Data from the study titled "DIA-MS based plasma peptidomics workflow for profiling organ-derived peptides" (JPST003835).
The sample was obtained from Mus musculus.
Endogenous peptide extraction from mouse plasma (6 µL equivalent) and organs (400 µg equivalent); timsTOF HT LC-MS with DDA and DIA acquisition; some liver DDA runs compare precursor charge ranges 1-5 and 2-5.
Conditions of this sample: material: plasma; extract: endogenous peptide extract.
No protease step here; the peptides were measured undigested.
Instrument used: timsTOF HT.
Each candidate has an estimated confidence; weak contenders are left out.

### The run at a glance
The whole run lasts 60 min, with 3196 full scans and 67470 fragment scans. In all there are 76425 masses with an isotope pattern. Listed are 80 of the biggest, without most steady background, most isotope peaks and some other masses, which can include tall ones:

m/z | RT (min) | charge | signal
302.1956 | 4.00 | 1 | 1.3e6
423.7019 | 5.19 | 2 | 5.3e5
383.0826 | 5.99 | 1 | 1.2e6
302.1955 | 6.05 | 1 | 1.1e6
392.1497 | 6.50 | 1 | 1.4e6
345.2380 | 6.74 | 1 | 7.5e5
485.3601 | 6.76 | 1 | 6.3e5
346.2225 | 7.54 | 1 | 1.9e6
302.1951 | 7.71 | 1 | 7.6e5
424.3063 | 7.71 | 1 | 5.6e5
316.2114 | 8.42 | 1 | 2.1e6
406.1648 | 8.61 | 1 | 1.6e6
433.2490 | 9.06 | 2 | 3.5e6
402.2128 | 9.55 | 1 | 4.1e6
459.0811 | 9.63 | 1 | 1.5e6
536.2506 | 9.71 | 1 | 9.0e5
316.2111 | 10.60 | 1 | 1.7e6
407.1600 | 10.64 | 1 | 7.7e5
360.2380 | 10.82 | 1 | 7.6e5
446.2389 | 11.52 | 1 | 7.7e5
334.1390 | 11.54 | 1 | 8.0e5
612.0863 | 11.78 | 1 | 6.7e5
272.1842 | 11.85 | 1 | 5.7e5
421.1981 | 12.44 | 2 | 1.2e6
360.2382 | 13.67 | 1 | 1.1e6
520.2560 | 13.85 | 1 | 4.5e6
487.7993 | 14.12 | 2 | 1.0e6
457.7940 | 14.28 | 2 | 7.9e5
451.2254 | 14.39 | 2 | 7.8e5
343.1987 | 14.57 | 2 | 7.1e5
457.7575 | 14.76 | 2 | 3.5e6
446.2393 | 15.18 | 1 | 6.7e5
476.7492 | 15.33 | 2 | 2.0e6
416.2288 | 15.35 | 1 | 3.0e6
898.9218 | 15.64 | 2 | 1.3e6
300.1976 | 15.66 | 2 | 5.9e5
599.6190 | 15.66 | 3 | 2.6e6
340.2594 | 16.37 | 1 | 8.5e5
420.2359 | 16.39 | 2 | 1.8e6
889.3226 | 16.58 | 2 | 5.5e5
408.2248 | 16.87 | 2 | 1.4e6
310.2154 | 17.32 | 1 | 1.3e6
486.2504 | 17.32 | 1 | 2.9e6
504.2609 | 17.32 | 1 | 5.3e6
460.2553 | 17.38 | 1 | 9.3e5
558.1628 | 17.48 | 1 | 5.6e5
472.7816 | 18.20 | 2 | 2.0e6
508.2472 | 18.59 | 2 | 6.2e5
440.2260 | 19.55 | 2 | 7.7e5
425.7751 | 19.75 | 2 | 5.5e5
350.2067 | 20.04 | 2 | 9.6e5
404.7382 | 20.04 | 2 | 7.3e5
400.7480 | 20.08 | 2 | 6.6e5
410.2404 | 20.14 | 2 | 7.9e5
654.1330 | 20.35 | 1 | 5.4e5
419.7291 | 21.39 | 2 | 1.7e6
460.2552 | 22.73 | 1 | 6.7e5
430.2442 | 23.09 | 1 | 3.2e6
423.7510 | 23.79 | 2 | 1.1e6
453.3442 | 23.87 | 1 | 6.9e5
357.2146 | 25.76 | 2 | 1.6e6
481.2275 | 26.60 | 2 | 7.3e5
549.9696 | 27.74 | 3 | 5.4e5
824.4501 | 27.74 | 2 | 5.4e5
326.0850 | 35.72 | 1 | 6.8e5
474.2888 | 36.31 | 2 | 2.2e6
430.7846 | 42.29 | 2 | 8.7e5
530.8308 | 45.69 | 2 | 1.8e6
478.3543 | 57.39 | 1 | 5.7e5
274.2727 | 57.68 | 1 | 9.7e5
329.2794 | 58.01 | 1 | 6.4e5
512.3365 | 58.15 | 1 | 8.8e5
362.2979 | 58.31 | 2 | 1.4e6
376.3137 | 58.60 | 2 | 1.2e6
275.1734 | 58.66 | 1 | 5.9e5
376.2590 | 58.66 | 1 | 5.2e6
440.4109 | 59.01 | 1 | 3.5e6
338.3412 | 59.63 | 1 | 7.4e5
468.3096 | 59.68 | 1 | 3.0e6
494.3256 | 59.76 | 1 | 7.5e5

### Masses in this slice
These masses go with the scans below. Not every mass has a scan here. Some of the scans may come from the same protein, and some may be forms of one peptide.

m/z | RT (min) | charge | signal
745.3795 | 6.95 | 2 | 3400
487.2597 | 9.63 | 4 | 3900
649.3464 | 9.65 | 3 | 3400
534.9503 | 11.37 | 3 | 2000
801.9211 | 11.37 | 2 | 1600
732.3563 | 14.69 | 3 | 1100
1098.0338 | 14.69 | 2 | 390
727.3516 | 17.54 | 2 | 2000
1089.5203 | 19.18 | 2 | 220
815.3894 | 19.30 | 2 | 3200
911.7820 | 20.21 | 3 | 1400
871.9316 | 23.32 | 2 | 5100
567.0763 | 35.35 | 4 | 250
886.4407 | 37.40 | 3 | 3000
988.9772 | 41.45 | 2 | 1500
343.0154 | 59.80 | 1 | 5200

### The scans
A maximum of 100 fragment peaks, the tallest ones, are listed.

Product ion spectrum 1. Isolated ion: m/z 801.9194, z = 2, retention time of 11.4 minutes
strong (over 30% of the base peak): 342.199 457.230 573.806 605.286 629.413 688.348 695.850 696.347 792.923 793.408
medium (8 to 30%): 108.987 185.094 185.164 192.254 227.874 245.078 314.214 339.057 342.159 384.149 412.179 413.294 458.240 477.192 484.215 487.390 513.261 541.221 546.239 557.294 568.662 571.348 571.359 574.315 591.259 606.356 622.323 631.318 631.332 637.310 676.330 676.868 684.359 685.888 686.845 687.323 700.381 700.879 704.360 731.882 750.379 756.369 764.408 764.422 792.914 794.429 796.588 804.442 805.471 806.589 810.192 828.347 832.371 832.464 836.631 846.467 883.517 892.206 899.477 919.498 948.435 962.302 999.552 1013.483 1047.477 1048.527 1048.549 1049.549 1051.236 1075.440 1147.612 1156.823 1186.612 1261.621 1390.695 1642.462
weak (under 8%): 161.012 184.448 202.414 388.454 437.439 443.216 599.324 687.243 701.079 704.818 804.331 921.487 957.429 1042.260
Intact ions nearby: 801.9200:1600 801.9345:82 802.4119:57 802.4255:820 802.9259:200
Possible sequences:
1. LVEDVQSKVKGNTEG, probability 0.99
Source protein: Apolipoprotein A-IV (Apoa4, P06728)
Fragment matches: a2+ at 185.164 | b3+ at 342.199 | VEDV internal at 443.216 | b4+ at 457.230 | y5+ at 477.192 | y11++ at 573.806 | y6+ at 605.286 | y12-H2O++ at 622.323 | y12++ at 631.318 | b6+ at 684.359 | y13-H2O++ at 686.845 | y7-NH3+ at 687.323 | y13++ at 695.850 | y13++ isotope at 696.347 | y7+ at 704.360 | b14++ at 764.408 | p-H2O++ at 792.914 | p-NH3++ at 793.408 | y8+ at 832.464 | b8+ at 899.477 | y9+ at 919.498 | y12+ at 1261.621 | y13+ at 1390.695

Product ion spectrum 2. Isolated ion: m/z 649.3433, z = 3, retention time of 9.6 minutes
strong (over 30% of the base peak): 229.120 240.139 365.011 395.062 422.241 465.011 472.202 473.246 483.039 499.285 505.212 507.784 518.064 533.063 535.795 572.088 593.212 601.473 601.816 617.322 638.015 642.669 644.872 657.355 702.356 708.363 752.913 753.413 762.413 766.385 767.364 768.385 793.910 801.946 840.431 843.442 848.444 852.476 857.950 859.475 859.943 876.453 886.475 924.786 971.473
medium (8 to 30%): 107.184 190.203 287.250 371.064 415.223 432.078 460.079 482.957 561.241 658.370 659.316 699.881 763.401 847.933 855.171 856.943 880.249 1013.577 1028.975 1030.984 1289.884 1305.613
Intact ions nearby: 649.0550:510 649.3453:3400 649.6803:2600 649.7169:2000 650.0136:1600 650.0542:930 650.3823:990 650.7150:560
Possible sequences:
1. VEDVQSKVKGNTEGLQKS, probability 0.90
Source protein: Apolipoprotein A-IV (Apoa4, P06728)
Fragment matches: b2+ at 229.120 | b10++ at 535.795 | y12++ at 644.872 | y7+ at 762.413 | b7-H2O+ at 768.385 | y15++ at 801.946 | b16-H2O++ at 847.933 | b16-NH3++ at 848.444 | b16++ at 856.943 | y16++ at 859.475 | y8+ at 876.453 | b9+ at 1013.577

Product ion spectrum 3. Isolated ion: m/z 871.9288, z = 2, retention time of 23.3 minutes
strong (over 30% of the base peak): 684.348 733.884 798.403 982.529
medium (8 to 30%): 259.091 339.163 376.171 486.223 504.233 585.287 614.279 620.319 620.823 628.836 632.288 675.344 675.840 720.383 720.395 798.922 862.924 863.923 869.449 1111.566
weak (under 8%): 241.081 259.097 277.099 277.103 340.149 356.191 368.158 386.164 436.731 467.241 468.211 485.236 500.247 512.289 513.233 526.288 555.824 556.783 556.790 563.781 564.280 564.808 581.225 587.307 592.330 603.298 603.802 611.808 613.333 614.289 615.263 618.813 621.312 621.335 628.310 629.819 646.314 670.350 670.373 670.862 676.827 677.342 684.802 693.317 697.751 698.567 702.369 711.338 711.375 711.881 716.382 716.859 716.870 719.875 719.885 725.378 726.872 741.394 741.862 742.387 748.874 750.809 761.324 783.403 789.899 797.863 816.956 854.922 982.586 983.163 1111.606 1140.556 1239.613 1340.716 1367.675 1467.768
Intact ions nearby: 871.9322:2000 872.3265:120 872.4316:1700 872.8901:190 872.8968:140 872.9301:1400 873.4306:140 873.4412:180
Possible sequences:
1. LEDLNRQLEQQVEE, probability 0.99
Source protein: Apolipoprotein A-IV (Apoa4, P06728)
Fragment matches: y2-H2O+ at 259.091 | y2+ at 277.103 | b3-H2O+ at 340.149 | QQV internal at 356.191 | EQQ-H2O internal at 368.158 | y3+ at 376.171 | EQQ internal at 386.164 | EQQV internal at 485.236 | y4-H2O+ at 486.223 | y4+ at 504.233 | LNRQ internal at 512.289 | b5+ at 585.287 | b10-NH3++ at 611.808 | y5-H2O+ at 614.279 | y5-NH3+ at 615.263 | b10++ at 620.319 | y5+ at 632.288 | b11-H2O++ at 675.344 | b11-NH3++ at 675.840 | b11++ at 684.348 | b12-NH3++ at 725.378 | b12++ at 733.884 | b6+ at 741.394 | y12-H2O++ at 741.862 | y6+ at 761.324 | b13-NH3++ at 789.899 | b13++ at 798.403 | p-H2O++ at 862.924 | b7+ at 869.449 | b8+ at 982.529 | b9+ at 1111.566 | y9-H2O+ at 1140.556 | b10+ at 1239.613 | b11+ at 1367.675

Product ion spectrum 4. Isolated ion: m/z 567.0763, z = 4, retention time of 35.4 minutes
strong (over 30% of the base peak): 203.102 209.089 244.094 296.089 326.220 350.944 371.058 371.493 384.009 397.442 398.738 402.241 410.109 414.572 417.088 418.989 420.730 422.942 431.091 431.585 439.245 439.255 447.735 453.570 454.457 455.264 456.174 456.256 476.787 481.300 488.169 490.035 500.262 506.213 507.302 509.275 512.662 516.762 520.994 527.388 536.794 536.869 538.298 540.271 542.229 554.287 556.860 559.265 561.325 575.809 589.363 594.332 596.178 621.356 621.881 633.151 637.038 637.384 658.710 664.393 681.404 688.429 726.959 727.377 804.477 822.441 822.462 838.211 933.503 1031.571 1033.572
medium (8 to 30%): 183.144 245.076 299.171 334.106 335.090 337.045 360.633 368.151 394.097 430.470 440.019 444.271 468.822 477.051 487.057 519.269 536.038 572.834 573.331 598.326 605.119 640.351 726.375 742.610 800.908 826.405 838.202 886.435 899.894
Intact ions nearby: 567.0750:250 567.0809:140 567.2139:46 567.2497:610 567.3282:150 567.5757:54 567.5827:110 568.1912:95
Possible sequences:
1. IDQLQKNLAPLVEDVQSKVK, probability 0.90
Source protein: Apolipoprotein A-IV (Apoa4, P06728)
Fragment matches: y7++ at 402.241 | y11+++ at 414.572 | b7++ at 420.730 | b10++ at 561.325 | y10++ at 572.834 | y10++ isotope at 573.331 | y5+ at 589.363 | b5+ at 598.326 | y11++ at 621.356 | y17+++ at 637.038 | y6+ at 688.429 | b7-H2O+ at 822.441 | y9+ at 1031.571

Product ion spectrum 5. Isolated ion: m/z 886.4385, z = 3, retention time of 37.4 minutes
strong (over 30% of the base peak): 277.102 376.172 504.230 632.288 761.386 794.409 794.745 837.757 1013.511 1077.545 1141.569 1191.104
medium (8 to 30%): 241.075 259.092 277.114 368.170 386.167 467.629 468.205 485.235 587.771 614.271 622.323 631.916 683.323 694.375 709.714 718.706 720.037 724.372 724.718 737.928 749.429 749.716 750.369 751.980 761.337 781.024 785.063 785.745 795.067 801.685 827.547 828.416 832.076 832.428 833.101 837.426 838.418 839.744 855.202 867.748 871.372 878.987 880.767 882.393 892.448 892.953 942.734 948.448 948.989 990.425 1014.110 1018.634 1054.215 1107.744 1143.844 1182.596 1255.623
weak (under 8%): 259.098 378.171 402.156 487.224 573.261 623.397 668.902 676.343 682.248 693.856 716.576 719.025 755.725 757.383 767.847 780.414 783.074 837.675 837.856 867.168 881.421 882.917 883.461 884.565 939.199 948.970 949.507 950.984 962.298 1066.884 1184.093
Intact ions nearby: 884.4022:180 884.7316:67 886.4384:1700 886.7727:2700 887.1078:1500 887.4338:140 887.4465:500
Against scan 3, the neutral mass is about 914.45 Da heavier. Recurring here: that scan's y2+, y3+, y4+, y5+ and y6+. Shifted by that mass, divided by the ion's charge: scan 3's b10++ to 1077.545 (b19++ here), b11++ to 1141.569 (b20++ here), b12++ to 1191.104 (b21++ here), b13++ to 1255.623 (b22++ here).
Possible sequences:
1. GNTEGLQKSLEDLNRQLEQQVEE, probability 0.90
Source protein: Apolipoprotein A-IV (Apoa4, P06728)
Fragment matches: y2-H2O+ at 259.092 | y2+ at 277.102 | y3+ at 376.172 | EQQ internal at 386.167 | b4+ at 402.156 | EQQV internal at 485.235 | y4+ at 504.230 | y5-H2O+ at 614.271 | y5+ at 632.288 | b14++ at 750.369 | y6+ at 761.337 | b8+ at 828.416 | p-NH3+++ at 880.767 | b16++ at 892.448 | b16++ isotope at 892.953 | b17++ at 948.989 | b18++ at 1013.511 | b19++ at 1077.545 | b20++ at 1141.569 | b21-NH3++ at 1182.596 | y20-H2O++ at 1184.093 | b21++ at 1191.104 | b22++ at 1255.623

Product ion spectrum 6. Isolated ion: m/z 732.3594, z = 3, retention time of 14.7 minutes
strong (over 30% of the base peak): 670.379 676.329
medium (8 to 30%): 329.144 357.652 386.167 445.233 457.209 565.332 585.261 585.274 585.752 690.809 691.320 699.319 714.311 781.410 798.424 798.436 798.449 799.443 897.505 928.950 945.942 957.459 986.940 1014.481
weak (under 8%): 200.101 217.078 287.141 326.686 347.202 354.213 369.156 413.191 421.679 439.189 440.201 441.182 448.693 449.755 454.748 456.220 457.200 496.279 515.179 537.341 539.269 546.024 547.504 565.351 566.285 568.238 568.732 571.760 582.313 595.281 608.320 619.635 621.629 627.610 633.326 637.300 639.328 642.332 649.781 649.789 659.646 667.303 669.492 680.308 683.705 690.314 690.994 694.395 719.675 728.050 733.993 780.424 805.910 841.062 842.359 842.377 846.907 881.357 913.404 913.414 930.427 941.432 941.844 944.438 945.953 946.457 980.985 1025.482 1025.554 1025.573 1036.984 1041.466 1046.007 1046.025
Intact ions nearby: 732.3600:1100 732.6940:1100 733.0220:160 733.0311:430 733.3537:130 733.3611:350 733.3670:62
Possible sequences:
1. QEQAQEQAQEQVQPKPLES, probability 0.99
Source protein: Apolipoprotein A-IV (Apoa4, P06728)
Fragment matches: y2-H2O+ at 217.078 | y6-H2O++ at 326.686 | EQA internal at 329.144 | QPK internal at 354.213 | b3+ at 386.167 | b4-H2O+ at 439.189 | y4+ at 445.233 | b4+ at 457.200 | PKPLE internal at 565.332 | b5-NH3+ at 568.238 | b5+ at 585.261 | y11-NH3++ at 633.326 | y6+ at 670.379 | b6+ at 714.311 | y7-H2O+ at 780.424 | y7-NH3+ at 781.410 | y7+ at 798.436 | y14++ at 805.910 | b7+ at 842.359 | y8+ at 897.505 | b8+ at 913.404 | b17++ at 980.985 | y18-NH3++ at 1025.482 | y9+ at 1025.554 | b18-NH3++ at 1036.984 | b9+ at 1041.466

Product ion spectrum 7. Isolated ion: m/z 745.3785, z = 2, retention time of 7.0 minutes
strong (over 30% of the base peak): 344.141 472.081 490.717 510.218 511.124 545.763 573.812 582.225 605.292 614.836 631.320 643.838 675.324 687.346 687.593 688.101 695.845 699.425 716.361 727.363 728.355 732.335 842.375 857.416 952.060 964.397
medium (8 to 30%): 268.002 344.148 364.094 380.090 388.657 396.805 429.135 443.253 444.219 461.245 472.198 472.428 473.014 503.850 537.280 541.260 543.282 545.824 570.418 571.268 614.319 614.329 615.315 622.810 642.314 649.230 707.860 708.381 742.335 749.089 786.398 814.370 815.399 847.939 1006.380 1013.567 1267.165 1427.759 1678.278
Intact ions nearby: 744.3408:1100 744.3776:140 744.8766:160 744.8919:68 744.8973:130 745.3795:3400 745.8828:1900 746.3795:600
Compared with scan 1, this peptide measures about 113.08 Da lighter. Recurring here: that scan's y6+, y11++, y12++ and y13++. Moved by the same mass, divided by the ion's charge: scan 1's b4+ to 344.148 (b3+ here), b6+ to 571.268 (b5+ here), b8+ to 786.398 (b7+ here), b14++ to 707.860 (b13++ here).
Possible sequences:
1. VEDVQSKVKGNTEG, probability 0.90
Source protein: Apolipoprotein A-IV (Apoa4, P06728)
Fragment matches: b3+ at 344.148 | a5+ at 543.282 | b5+ at 571.268 | y11++ at 573.812 | y6+ at 605.292 | y12-NH3++ at 622.810 | y12++ at 631.320 | y13++ at 695.845 | b13++ at 707.860 | b7+ at 786.398 | b9+ at 1013.567

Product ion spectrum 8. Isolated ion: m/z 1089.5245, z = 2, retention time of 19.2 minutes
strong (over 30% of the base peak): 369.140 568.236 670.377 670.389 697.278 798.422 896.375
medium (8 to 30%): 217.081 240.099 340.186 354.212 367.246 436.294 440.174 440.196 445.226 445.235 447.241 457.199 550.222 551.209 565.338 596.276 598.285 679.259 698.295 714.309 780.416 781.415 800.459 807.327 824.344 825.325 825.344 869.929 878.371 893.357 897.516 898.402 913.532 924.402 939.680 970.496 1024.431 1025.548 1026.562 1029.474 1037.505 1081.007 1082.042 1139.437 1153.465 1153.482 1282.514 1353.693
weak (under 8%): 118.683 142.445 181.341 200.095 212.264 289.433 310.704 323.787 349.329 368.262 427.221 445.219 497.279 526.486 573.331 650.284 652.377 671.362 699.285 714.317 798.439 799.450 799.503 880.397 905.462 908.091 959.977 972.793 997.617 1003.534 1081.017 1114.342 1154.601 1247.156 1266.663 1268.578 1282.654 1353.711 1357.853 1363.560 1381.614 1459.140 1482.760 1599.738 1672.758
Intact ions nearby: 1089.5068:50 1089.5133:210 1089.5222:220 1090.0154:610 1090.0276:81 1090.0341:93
Relative to scan 6, this peptide measures about 17.02 Da lighter. The peaks in common include scan 6's y4+, y6+, y7+, y8+ and y9+. Shifted by that mass: scan 6's b3+ to 369.140, b4+ to 440.174, b5+ to 568.236, b6+ to 697.278, b7+ to 825.344.
Possible sequences:
1. [Gln->pyro-Glu]-QEQAQEQAQEQVQPKPLES, probability 0.99
Source protein: Apolipoprotein A-IV (Apoa4, P06728)
Fragment matches: y2-H2O+ at 217.081 | PLE internal at 340.186 | QPK internal at 354.212 | b3+ at 369.140 | y4-H2O+ at 427.221 | PKPL internal at 436.294 | b4+ at 440.174 | y4+ at 445.226 | b5-H2O+ at 550.222 | b5-NH3+ at 551.209 | PKPLE internal at 565.338 | b5+ at 568.236 | y5+ at 573.331 | y6-H2O+ at 652.377 | y6+ at 670.377 | b6-H2O+ at 679.259 | b6+ at 697.278 | y7-H2O+ at 780.416 | y7-NH3+ at 781.415 | y7+ at 798.439 | b7-H2O+ at 807.327 | b7+ at 825.344 | y15++ at 869.929 | b8-H2O+ at 878.371 | b8+ at 896.375 | y8+ at 897.516 | y16++ at 905.462 | b9+ at 1024.431 | y9+ at 1025.548 | p-NH3++ at 1081.007 | b10+ at 1153.482 | y10+ at 1154.601 | y11+ at 1282.654 | y12+ at 1353.693 | b12-NH3+ at 1363.560

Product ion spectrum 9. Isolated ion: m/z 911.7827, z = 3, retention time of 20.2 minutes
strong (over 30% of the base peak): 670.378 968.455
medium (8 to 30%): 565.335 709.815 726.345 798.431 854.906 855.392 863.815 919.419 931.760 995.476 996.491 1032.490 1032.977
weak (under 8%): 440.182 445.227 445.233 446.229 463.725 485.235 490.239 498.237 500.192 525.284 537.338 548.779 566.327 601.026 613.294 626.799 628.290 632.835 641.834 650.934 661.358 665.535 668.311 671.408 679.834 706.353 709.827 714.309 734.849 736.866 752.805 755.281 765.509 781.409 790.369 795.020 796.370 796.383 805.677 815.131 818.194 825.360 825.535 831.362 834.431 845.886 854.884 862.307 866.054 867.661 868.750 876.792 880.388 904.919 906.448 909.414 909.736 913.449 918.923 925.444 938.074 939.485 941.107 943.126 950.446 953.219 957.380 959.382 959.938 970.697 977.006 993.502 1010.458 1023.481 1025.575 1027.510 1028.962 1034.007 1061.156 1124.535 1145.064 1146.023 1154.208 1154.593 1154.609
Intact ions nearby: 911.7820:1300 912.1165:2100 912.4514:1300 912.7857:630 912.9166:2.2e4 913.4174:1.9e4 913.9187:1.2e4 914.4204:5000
Compared with scan 6, this peptide measures about 538.27 Da heavier. Shared peaks include that scan's y4+, y6+, y7+ and y9+. Shifted by that mass: that scan's b4+ to 995.476 (b9+ here).
Possible sequences:
1. LPEQAQEQAQEQAQEQVQPKPLES, probability 0.90
Source protein: Apolipoprotein A-IV (Apoa4, P06728)
Fragment matches: y4+ at 445.227 | QEQV internal at 485.235 | PKPLE internal at 565.335 | y11-H2O++ at 632.835 | y11++ at 641.834 | y6+ at 670.378 | y7-NH3+ at 781.409 | b7+ at 796.383 | y7+ at 798.431 | b8-H2O+ at 906.448 | b9+ at 995.476 | y9+ at 1025.575 | y18++ at 1034.007 | y20-H2O++ at 1124.535 | b20++ at 1145.064 | y10+ at 1154.609

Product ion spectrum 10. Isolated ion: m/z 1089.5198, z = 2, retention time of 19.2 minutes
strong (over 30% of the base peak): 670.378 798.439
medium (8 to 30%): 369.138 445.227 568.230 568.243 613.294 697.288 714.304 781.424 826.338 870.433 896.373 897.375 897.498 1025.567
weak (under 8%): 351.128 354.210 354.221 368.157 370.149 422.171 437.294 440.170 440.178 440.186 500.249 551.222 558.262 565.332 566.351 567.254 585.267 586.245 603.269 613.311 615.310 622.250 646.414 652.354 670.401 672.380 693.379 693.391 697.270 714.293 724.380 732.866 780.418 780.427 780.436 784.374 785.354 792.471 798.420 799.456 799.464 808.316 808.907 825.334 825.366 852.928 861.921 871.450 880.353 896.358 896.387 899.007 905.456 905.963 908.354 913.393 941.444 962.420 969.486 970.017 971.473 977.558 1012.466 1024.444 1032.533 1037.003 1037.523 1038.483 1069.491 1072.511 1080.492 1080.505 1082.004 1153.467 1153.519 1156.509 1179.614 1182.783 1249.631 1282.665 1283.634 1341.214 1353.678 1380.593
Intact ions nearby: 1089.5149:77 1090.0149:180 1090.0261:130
The same precursor as scan 8 and at about the same time. The peaks in common include that scan's y4+, y6+, y7+, y8+, y9+, y11+, y12+ and y16++.
Possible sequences:
1. [Gln->pyro-Glu]-QEQAQEQAQEQVQPKPLES, probability 0.99
Source protein: Apolipoprotein A-IV (Apoa4, P06728)
Fragment matches: b3-H2O+ at 351.128 | QPK internal at 354.210 | b3+ at 369.138 | b4-H2O+ at 422.171 | b4+ at 440.178 | y4+ at 445.227 | PKPLE internal at 565.332 | b5+ at 568.230 | y6-H2O+ at 652.354 | y6+ at 670.378 | b6+ at 697.270 | y13-NH3++ at 732.866 | y7-H2O+ at 780.427 | y7-NH3+ at 781.424 | y7+ at 798.439 | b7-NH3+ at 808.316 | b7+ at 825.334 | b8+ at 896.373 | y8+ at 897.498 | y16++ at 905.456 | y16++ isotope at 905.963 | y17++ at 969.486 | b9+ at 1024.444 | y9+ at 1025.567 | b18++ at 1037.003 | p-H2O++ at 1080.505 | b10+ at 1153.467 | y11+ at 1282.665 | y12+ at 1353.678 | b12+ at 1380.593

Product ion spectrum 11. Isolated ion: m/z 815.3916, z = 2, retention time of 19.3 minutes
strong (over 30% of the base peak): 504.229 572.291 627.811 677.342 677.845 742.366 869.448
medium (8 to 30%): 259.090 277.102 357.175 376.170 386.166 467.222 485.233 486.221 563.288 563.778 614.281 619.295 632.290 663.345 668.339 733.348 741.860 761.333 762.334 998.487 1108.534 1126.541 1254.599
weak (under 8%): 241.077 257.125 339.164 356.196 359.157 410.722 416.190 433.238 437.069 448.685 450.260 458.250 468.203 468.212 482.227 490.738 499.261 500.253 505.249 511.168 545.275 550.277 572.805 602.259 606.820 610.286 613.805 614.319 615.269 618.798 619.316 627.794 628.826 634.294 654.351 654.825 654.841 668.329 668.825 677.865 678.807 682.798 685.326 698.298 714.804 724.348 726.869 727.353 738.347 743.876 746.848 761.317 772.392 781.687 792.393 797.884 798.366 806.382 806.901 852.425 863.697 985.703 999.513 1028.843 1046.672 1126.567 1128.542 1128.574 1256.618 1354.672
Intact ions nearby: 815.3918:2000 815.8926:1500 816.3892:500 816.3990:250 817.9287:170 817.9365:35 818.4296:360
Relative to scan 3, the neutral mass is about 113.07 Da lighter. The peaks in common include that scan's y2+, y3+, y4+, y5+ and y6+. Moved by the same mass, divided by the ion's charge: scan 3's b8+ to 869.448 (b7+ here), b9+ to 998.487 (b8+ here), b10+ to 1126.541 (b9+ here), b10++ to 563.778 (b9++ here), b11+ to 1254.599 (b10+ here).
Possible sequences:
1. EDLNRQLEQQVEE, probability 0.99
Source protein: Apolipoprotein A-IV (Apoa4, P06728)
Fragment matches: QQ internal at 257.125 | y2-H2O+ at 259.090 | y2+ at 277.102 | QVE-H2O internal at 339.164 | QVE internal at 357.175 | y3+ at 376.170 | EQQ internal at 386.166 | EQQV internal at 485.233 | y4-H2O+ at 486.221 | b8-H2O++ at 490.738 | DLNR internal at 499.261 | y4+ at 504.229 | b9++ at 563.778 | b5-H2O+ at 610.286 | y5-H2O+ at 614.281 | y5-NH3+ at 615.269 | b10-H2O++ at 618.798 | b10-NH3++ at 619.295 | b10++ at 627.811 | y5+ at 632.290 | b11-H2O++ at 668.339 | b11-NH3++ at 668.825 | b11++ at 677.342 | b11++ isotope at 677.845 | b12-NH3++ at 733.348 | b6-H2O+ at 738.347 | b12++ at 741.860 | y12-NH3++ at 742.366 | y6+ at 761.333 | p-H2O++ at 806.382 | b7-NH3+ at 852.425 | b7+ at 869.448 | b8+ at 998.487 | b9-H2O+ at 1108.534 | b9+ at 1126.541 | b10+ at 1254.599

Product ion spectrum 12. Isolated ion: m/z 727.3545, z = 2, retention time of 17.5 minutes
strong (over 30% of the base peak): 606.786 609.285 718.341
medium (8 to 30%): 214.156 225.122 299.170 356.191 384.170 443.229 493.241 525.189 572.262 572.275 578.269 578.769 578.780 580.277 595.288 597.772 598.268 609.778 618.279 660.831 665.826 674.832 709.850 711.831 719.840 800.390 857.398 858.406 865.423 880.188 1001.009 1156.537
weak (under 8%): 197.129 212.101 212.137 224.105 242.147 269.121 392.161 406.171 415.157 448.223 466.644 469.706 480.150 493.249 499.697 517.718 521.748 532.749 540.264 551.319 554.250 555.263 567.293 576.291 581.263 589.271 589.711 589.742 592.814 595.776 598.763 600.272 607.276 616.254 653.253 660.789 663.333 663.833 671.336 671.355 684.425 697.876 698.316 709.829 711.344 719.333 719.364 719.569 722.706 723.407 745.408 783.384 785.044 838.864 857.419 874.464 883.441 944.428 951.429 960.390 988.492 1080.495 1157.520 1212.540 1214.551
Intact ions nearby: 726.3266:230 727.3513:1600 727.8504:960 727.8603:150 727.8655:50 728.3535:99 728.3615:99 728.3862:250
Possible sequences:
1. QLGPNSGEVESHLS, probability 0.99
Source protein: Apolipoprotein A-IV (Apoa4, P06728)
Fragment matches: PN internal at 212.101 | a2+ at 214.156 | b2-NH3+ at 225.122 | b2+ at 242.147 | GPN internal at 269.121 | b3+ at 299.170 | y3+ at 356.191 | y4+ at 443.229 | b5-NH3+ at 493.241 | y5-H2O+ at 554.250 | y5+ at 572.262 | y11++ at 578.269 | y11++ isotope at 578.769 | b6-NH3+ at 580.277 | y12-H2O++ at 597.772 | y12-NH3++ at 598.268 | y12++ at 606.786 | b12-H2O++ at 609.285 | b12-NH3++ at 609.778 | b12++ at 618.279 | y13++ at 663.333 | y13++ isotope at 663.833 | b13-H2O++ at 665.826 | y6+ at 671.336 | b13++ at 674.832 | p-H2O++ at 718.341 | y7+ at 800.390 | y8+ at 857.398 | y8+ isotope at 858.406 | y9+ at 944.428 | b11-H2O+ at 1080.495 | y12+ at 1212.540

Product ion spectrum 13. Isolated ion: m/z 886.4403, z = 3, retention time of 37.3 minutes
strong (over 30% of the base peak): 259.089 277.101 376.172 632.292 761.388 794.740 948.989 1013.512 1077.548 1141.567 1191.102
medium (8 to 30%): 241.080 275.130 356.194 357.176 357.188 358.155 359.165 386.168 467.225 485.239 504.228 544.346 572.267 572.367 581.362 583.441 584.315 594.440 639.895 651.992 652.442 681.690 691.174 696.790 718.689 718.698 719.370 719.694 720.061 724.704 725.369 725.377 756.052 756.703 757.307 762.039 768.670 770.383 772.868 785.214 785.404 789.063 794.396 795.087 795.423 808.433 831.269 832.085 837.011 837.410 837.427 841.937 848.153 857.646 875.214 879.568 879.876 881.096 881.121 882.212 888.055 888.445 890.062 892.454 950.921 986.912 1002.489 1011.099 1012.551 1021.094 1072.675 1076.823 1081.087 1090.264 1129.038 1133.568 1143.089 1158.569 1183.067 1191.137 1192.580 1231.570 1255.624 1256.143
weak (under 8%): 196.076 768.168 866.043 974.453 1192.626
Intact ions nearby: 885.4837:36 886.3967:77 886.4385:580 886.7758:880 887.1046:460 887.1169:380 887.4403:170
The same precursor as scan 5 and at about the same time. The peaks in common include scan 5's b19++, b20++, b21++, b22++, y2+, y3+, y4+ and y5+.
Possible sequences:
1. GNTEGLQKSLEDLNRQLEQQVEE, probability 0.90
Source protein: Apolipoprotein A-IV (Apoa4, P06728)
Fragment matches: y2-H2O+ at 259.089 | y2+ at 277.101 | QQV internal at 356.194 | QVE internal at 357.176 | y3-H2O+ at 358.155 | y3+ at 376.172 | EQQ internal at 386.168 | y4+ at 504.228 | b6+ at 572.267 | y5+ at 632.292 | b16++ at 892.454 | b17++ at 948.989 | b18++ at 1013.512 | b19++ at 1077.548 | b20++ at 1141.567 | y9+ at 1158.569 | b21++ at 1191.102 | b22++ at 1255.624

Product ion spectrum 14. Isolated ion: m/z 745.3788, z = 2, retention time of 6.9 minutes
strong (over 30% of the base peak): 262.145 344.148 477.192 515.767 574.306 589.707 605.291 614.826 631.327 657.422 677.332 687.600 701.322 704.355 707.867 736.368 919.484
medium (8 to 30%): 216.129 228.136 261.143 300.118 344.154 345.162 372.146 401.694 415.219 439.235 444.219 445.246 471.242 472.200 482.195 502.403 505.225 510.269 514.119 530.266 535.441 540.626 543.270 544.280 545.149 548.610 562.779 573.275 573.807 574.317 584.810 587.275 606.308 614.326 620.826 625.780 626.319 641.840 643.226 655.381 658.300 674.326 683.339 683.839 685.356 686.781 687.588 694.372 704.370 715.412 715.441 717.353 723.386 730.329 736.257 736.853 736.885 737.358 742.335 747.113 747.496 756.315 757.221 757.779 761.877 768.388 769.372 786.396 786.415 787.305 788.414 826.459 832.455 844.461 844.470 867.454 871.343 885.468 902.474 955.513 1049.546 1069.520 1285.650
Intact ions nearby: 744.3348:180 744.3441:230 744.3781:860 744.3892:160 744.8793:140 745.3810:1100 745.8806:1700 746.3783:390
Same precursor as scan 7 and at about the same time. The peaks in common include scan 7's b3+, b7+, b13++, y6+, y11++ and y12++.
Possible sequences:
1. VEDVQSKVKGNTEG, probability 0.99
Source protein: Apolipoprotein A-IV (Apoa4, P06728)
Fragment matches: b3+ at 344.148 | EDVQ internal at 472.200 | y5+ at 477.192 | y10-NH3++ at 515.767 | y11++ at 573.807 | y6-H2O+ at 587.275 | y6+ at 605.291 | y12++ at 631.327 | b6+ at 658.300 | y7+ at 704.355 | b13++ at 707.867 | p-H2O++ at 736.368 | p-NH3++ at 736.853 | p-NH3++ isotope at 737.358 | b7-H2O+ at 768.388 | b7-NH3+ at 769.372 | b7+ at 786.396 | y8+ at 832.455 | b8-H2O+ at 867.454 | b8+ at 885.468 | y9-NH3+ at 902.474 | y9+ at 919.484 | b12+ at 1285.650

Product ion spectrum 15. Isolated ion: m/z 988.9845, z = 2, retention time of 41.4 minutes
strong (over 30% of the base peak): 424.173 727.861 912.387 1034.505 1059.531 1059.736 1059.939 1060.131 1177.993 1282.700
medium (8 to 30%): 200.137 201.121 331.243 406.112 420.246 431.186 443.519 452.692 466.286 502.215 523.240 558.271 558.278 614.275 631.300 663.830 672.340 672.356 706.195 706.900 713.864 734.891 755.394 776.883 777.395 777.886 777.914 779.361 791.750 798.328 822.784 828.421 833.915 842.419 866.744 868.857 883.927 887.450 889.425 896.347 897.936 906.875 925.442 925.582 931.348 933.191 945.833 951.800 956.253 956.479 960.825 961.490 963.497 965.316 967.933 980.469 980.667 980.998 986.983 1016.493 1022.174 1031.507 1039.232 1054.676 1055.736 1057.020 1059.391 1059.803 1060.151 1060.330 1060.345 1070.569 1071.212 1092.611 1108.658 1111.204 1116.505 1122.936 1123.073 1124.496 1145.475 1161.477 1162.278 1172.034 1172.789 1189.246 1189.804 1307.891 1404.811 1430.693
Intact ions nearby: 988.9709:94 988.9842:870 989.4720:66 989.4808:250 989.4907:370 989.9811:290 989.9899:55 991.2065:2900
Possible sequences:
1. SLEDLNRQLEQQVEEF, probability 0.90
Source protein: Apolipoprotein A-IV (Apoa4, P06728)
Fragment matches: b2+ at 201.121 | y3+ at 424.173 | y4+ at 523.240 | b5+ at 558.278 | b11++ at 663.830 | b12++ at 727.861 | b13++ at 777.395 | y6+ at 779.361 | b7+ at 828.421 | b15-NH3++ at 897.936 | b8+ at 956.479 | p-NH3++ at 980.469

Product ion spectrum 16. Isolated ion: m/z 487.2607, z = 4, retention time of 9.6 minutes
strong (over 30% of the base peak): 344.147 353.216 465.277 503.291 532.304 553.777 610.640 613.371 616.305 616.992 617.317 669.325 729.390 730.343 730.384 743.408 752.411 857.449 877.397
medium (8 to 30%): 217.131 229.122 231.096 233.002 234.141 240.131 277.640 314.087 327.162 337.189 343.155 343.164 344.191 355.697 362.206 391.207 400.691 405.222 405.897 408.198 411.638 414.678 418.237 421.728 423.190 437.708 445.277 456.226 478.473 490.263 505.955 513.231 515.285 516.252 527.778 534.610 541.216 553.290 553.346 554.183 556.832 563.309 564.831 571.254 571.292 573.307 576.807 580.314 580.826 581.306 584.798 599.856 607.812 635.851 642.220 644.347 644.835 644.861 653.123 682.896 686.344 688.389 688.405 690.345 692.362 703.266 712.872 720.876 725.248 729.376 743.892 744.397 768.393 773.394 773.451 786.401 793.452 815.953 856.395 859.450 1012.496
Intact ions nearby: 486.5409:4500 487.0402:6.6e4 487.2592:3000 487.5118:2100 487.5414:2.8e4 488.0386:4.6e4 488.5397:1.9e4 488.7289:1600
Compared with scan 14, the neutral mass is about 456.27 Da heavier. Shared peaks include scan 14's b3+ and b7+. Moved by the same mass, divided by the ion's charge: scan 14's y12++ to 859.450 (y16++ here).
Possible sequences:
1. VEDVQSKVKGNTEGLQKS, probability 0.99
Source protein: Apolipoprotein A-IV (Apoa4, P06728)
Fragment matches: b2+ at 229.122 | y2+ at 234.141 | b3+ at 344.147 | y3-H2O+ at 344.191 | y3+ at 362.206 | y5-NH3+ at 515.285 | y5+ at 532.304 | y16+++ at 573.307 | y11++ at 580.826 | y12-H2O++ at 635.851 | y12++ at 644.861 | y13++ at 688.389 | y14-H2O++ at 743.408 | y14-NH3++ at 743.892 | y7-H2O+ at 744.397 | y14++ at 752.411 | b7-H2O+ at 768.393 | b7+ at 786.401 | y16++ at 859.450

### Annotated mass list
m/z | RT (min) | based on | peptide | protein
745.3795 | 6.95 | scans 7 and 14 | VEDVQSKVKGNTEG | Apoa4
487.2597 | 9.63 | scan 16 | VEDVQSKVKGNTEGLQKS | Apoa4
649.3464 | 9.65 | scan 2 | VEDVQSKVKGNTEGLQKS | Apoa4
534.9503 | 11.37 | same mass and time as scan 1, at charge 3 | LVEDVQSKVKGNTEG | Apoa4
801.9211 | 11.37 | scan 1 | LVEDVQSKVKGNTEG | Apoa4
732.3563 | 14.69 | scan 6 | QEQAQEQAQEQVQPKPLES | Apoa4
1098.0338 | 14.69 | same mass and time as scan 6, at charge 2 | QEQAQEQAQEQVQPKPLES | Apoa4
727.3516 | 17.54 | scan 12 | QLGPNSGEVESHLS | Apoa4
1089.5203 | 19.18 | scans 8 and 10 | [Gln->pyro-Glu]-QEQAQEQAQEQVQPKPLES | Apoa4
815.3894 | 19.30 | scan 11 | EDLNRQLEQQVEE | Apoa4
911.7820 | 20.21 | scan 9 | LPEQAQEQAQEQAQEQVQPKPLES | Apoa4
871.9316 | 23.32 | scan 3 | LEDLNRQLEQQVEE | Apoa4
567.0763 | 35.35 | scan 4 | IDQLQKNLAPLVEDVQSKVK | Apoa4
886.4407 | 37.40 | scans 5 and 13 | GNTEGLQKSLEDLNRQLEQQVEE | Apoa4
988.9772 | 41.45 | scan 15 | SLEDLNRQLEQQVEEF | Apoa4
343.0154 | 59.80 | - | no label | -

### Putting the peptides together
- Scans 1, 2, 3, 4, 5, 6, 7, 8, 9, 10, 11, 12, 13, 14, 15 and 16: 11 peptides of Apolipoprotein A-IV (Apoa4, P06728). These scans cover residues 260-303, 328-341 and 372-395 of its 395 residues.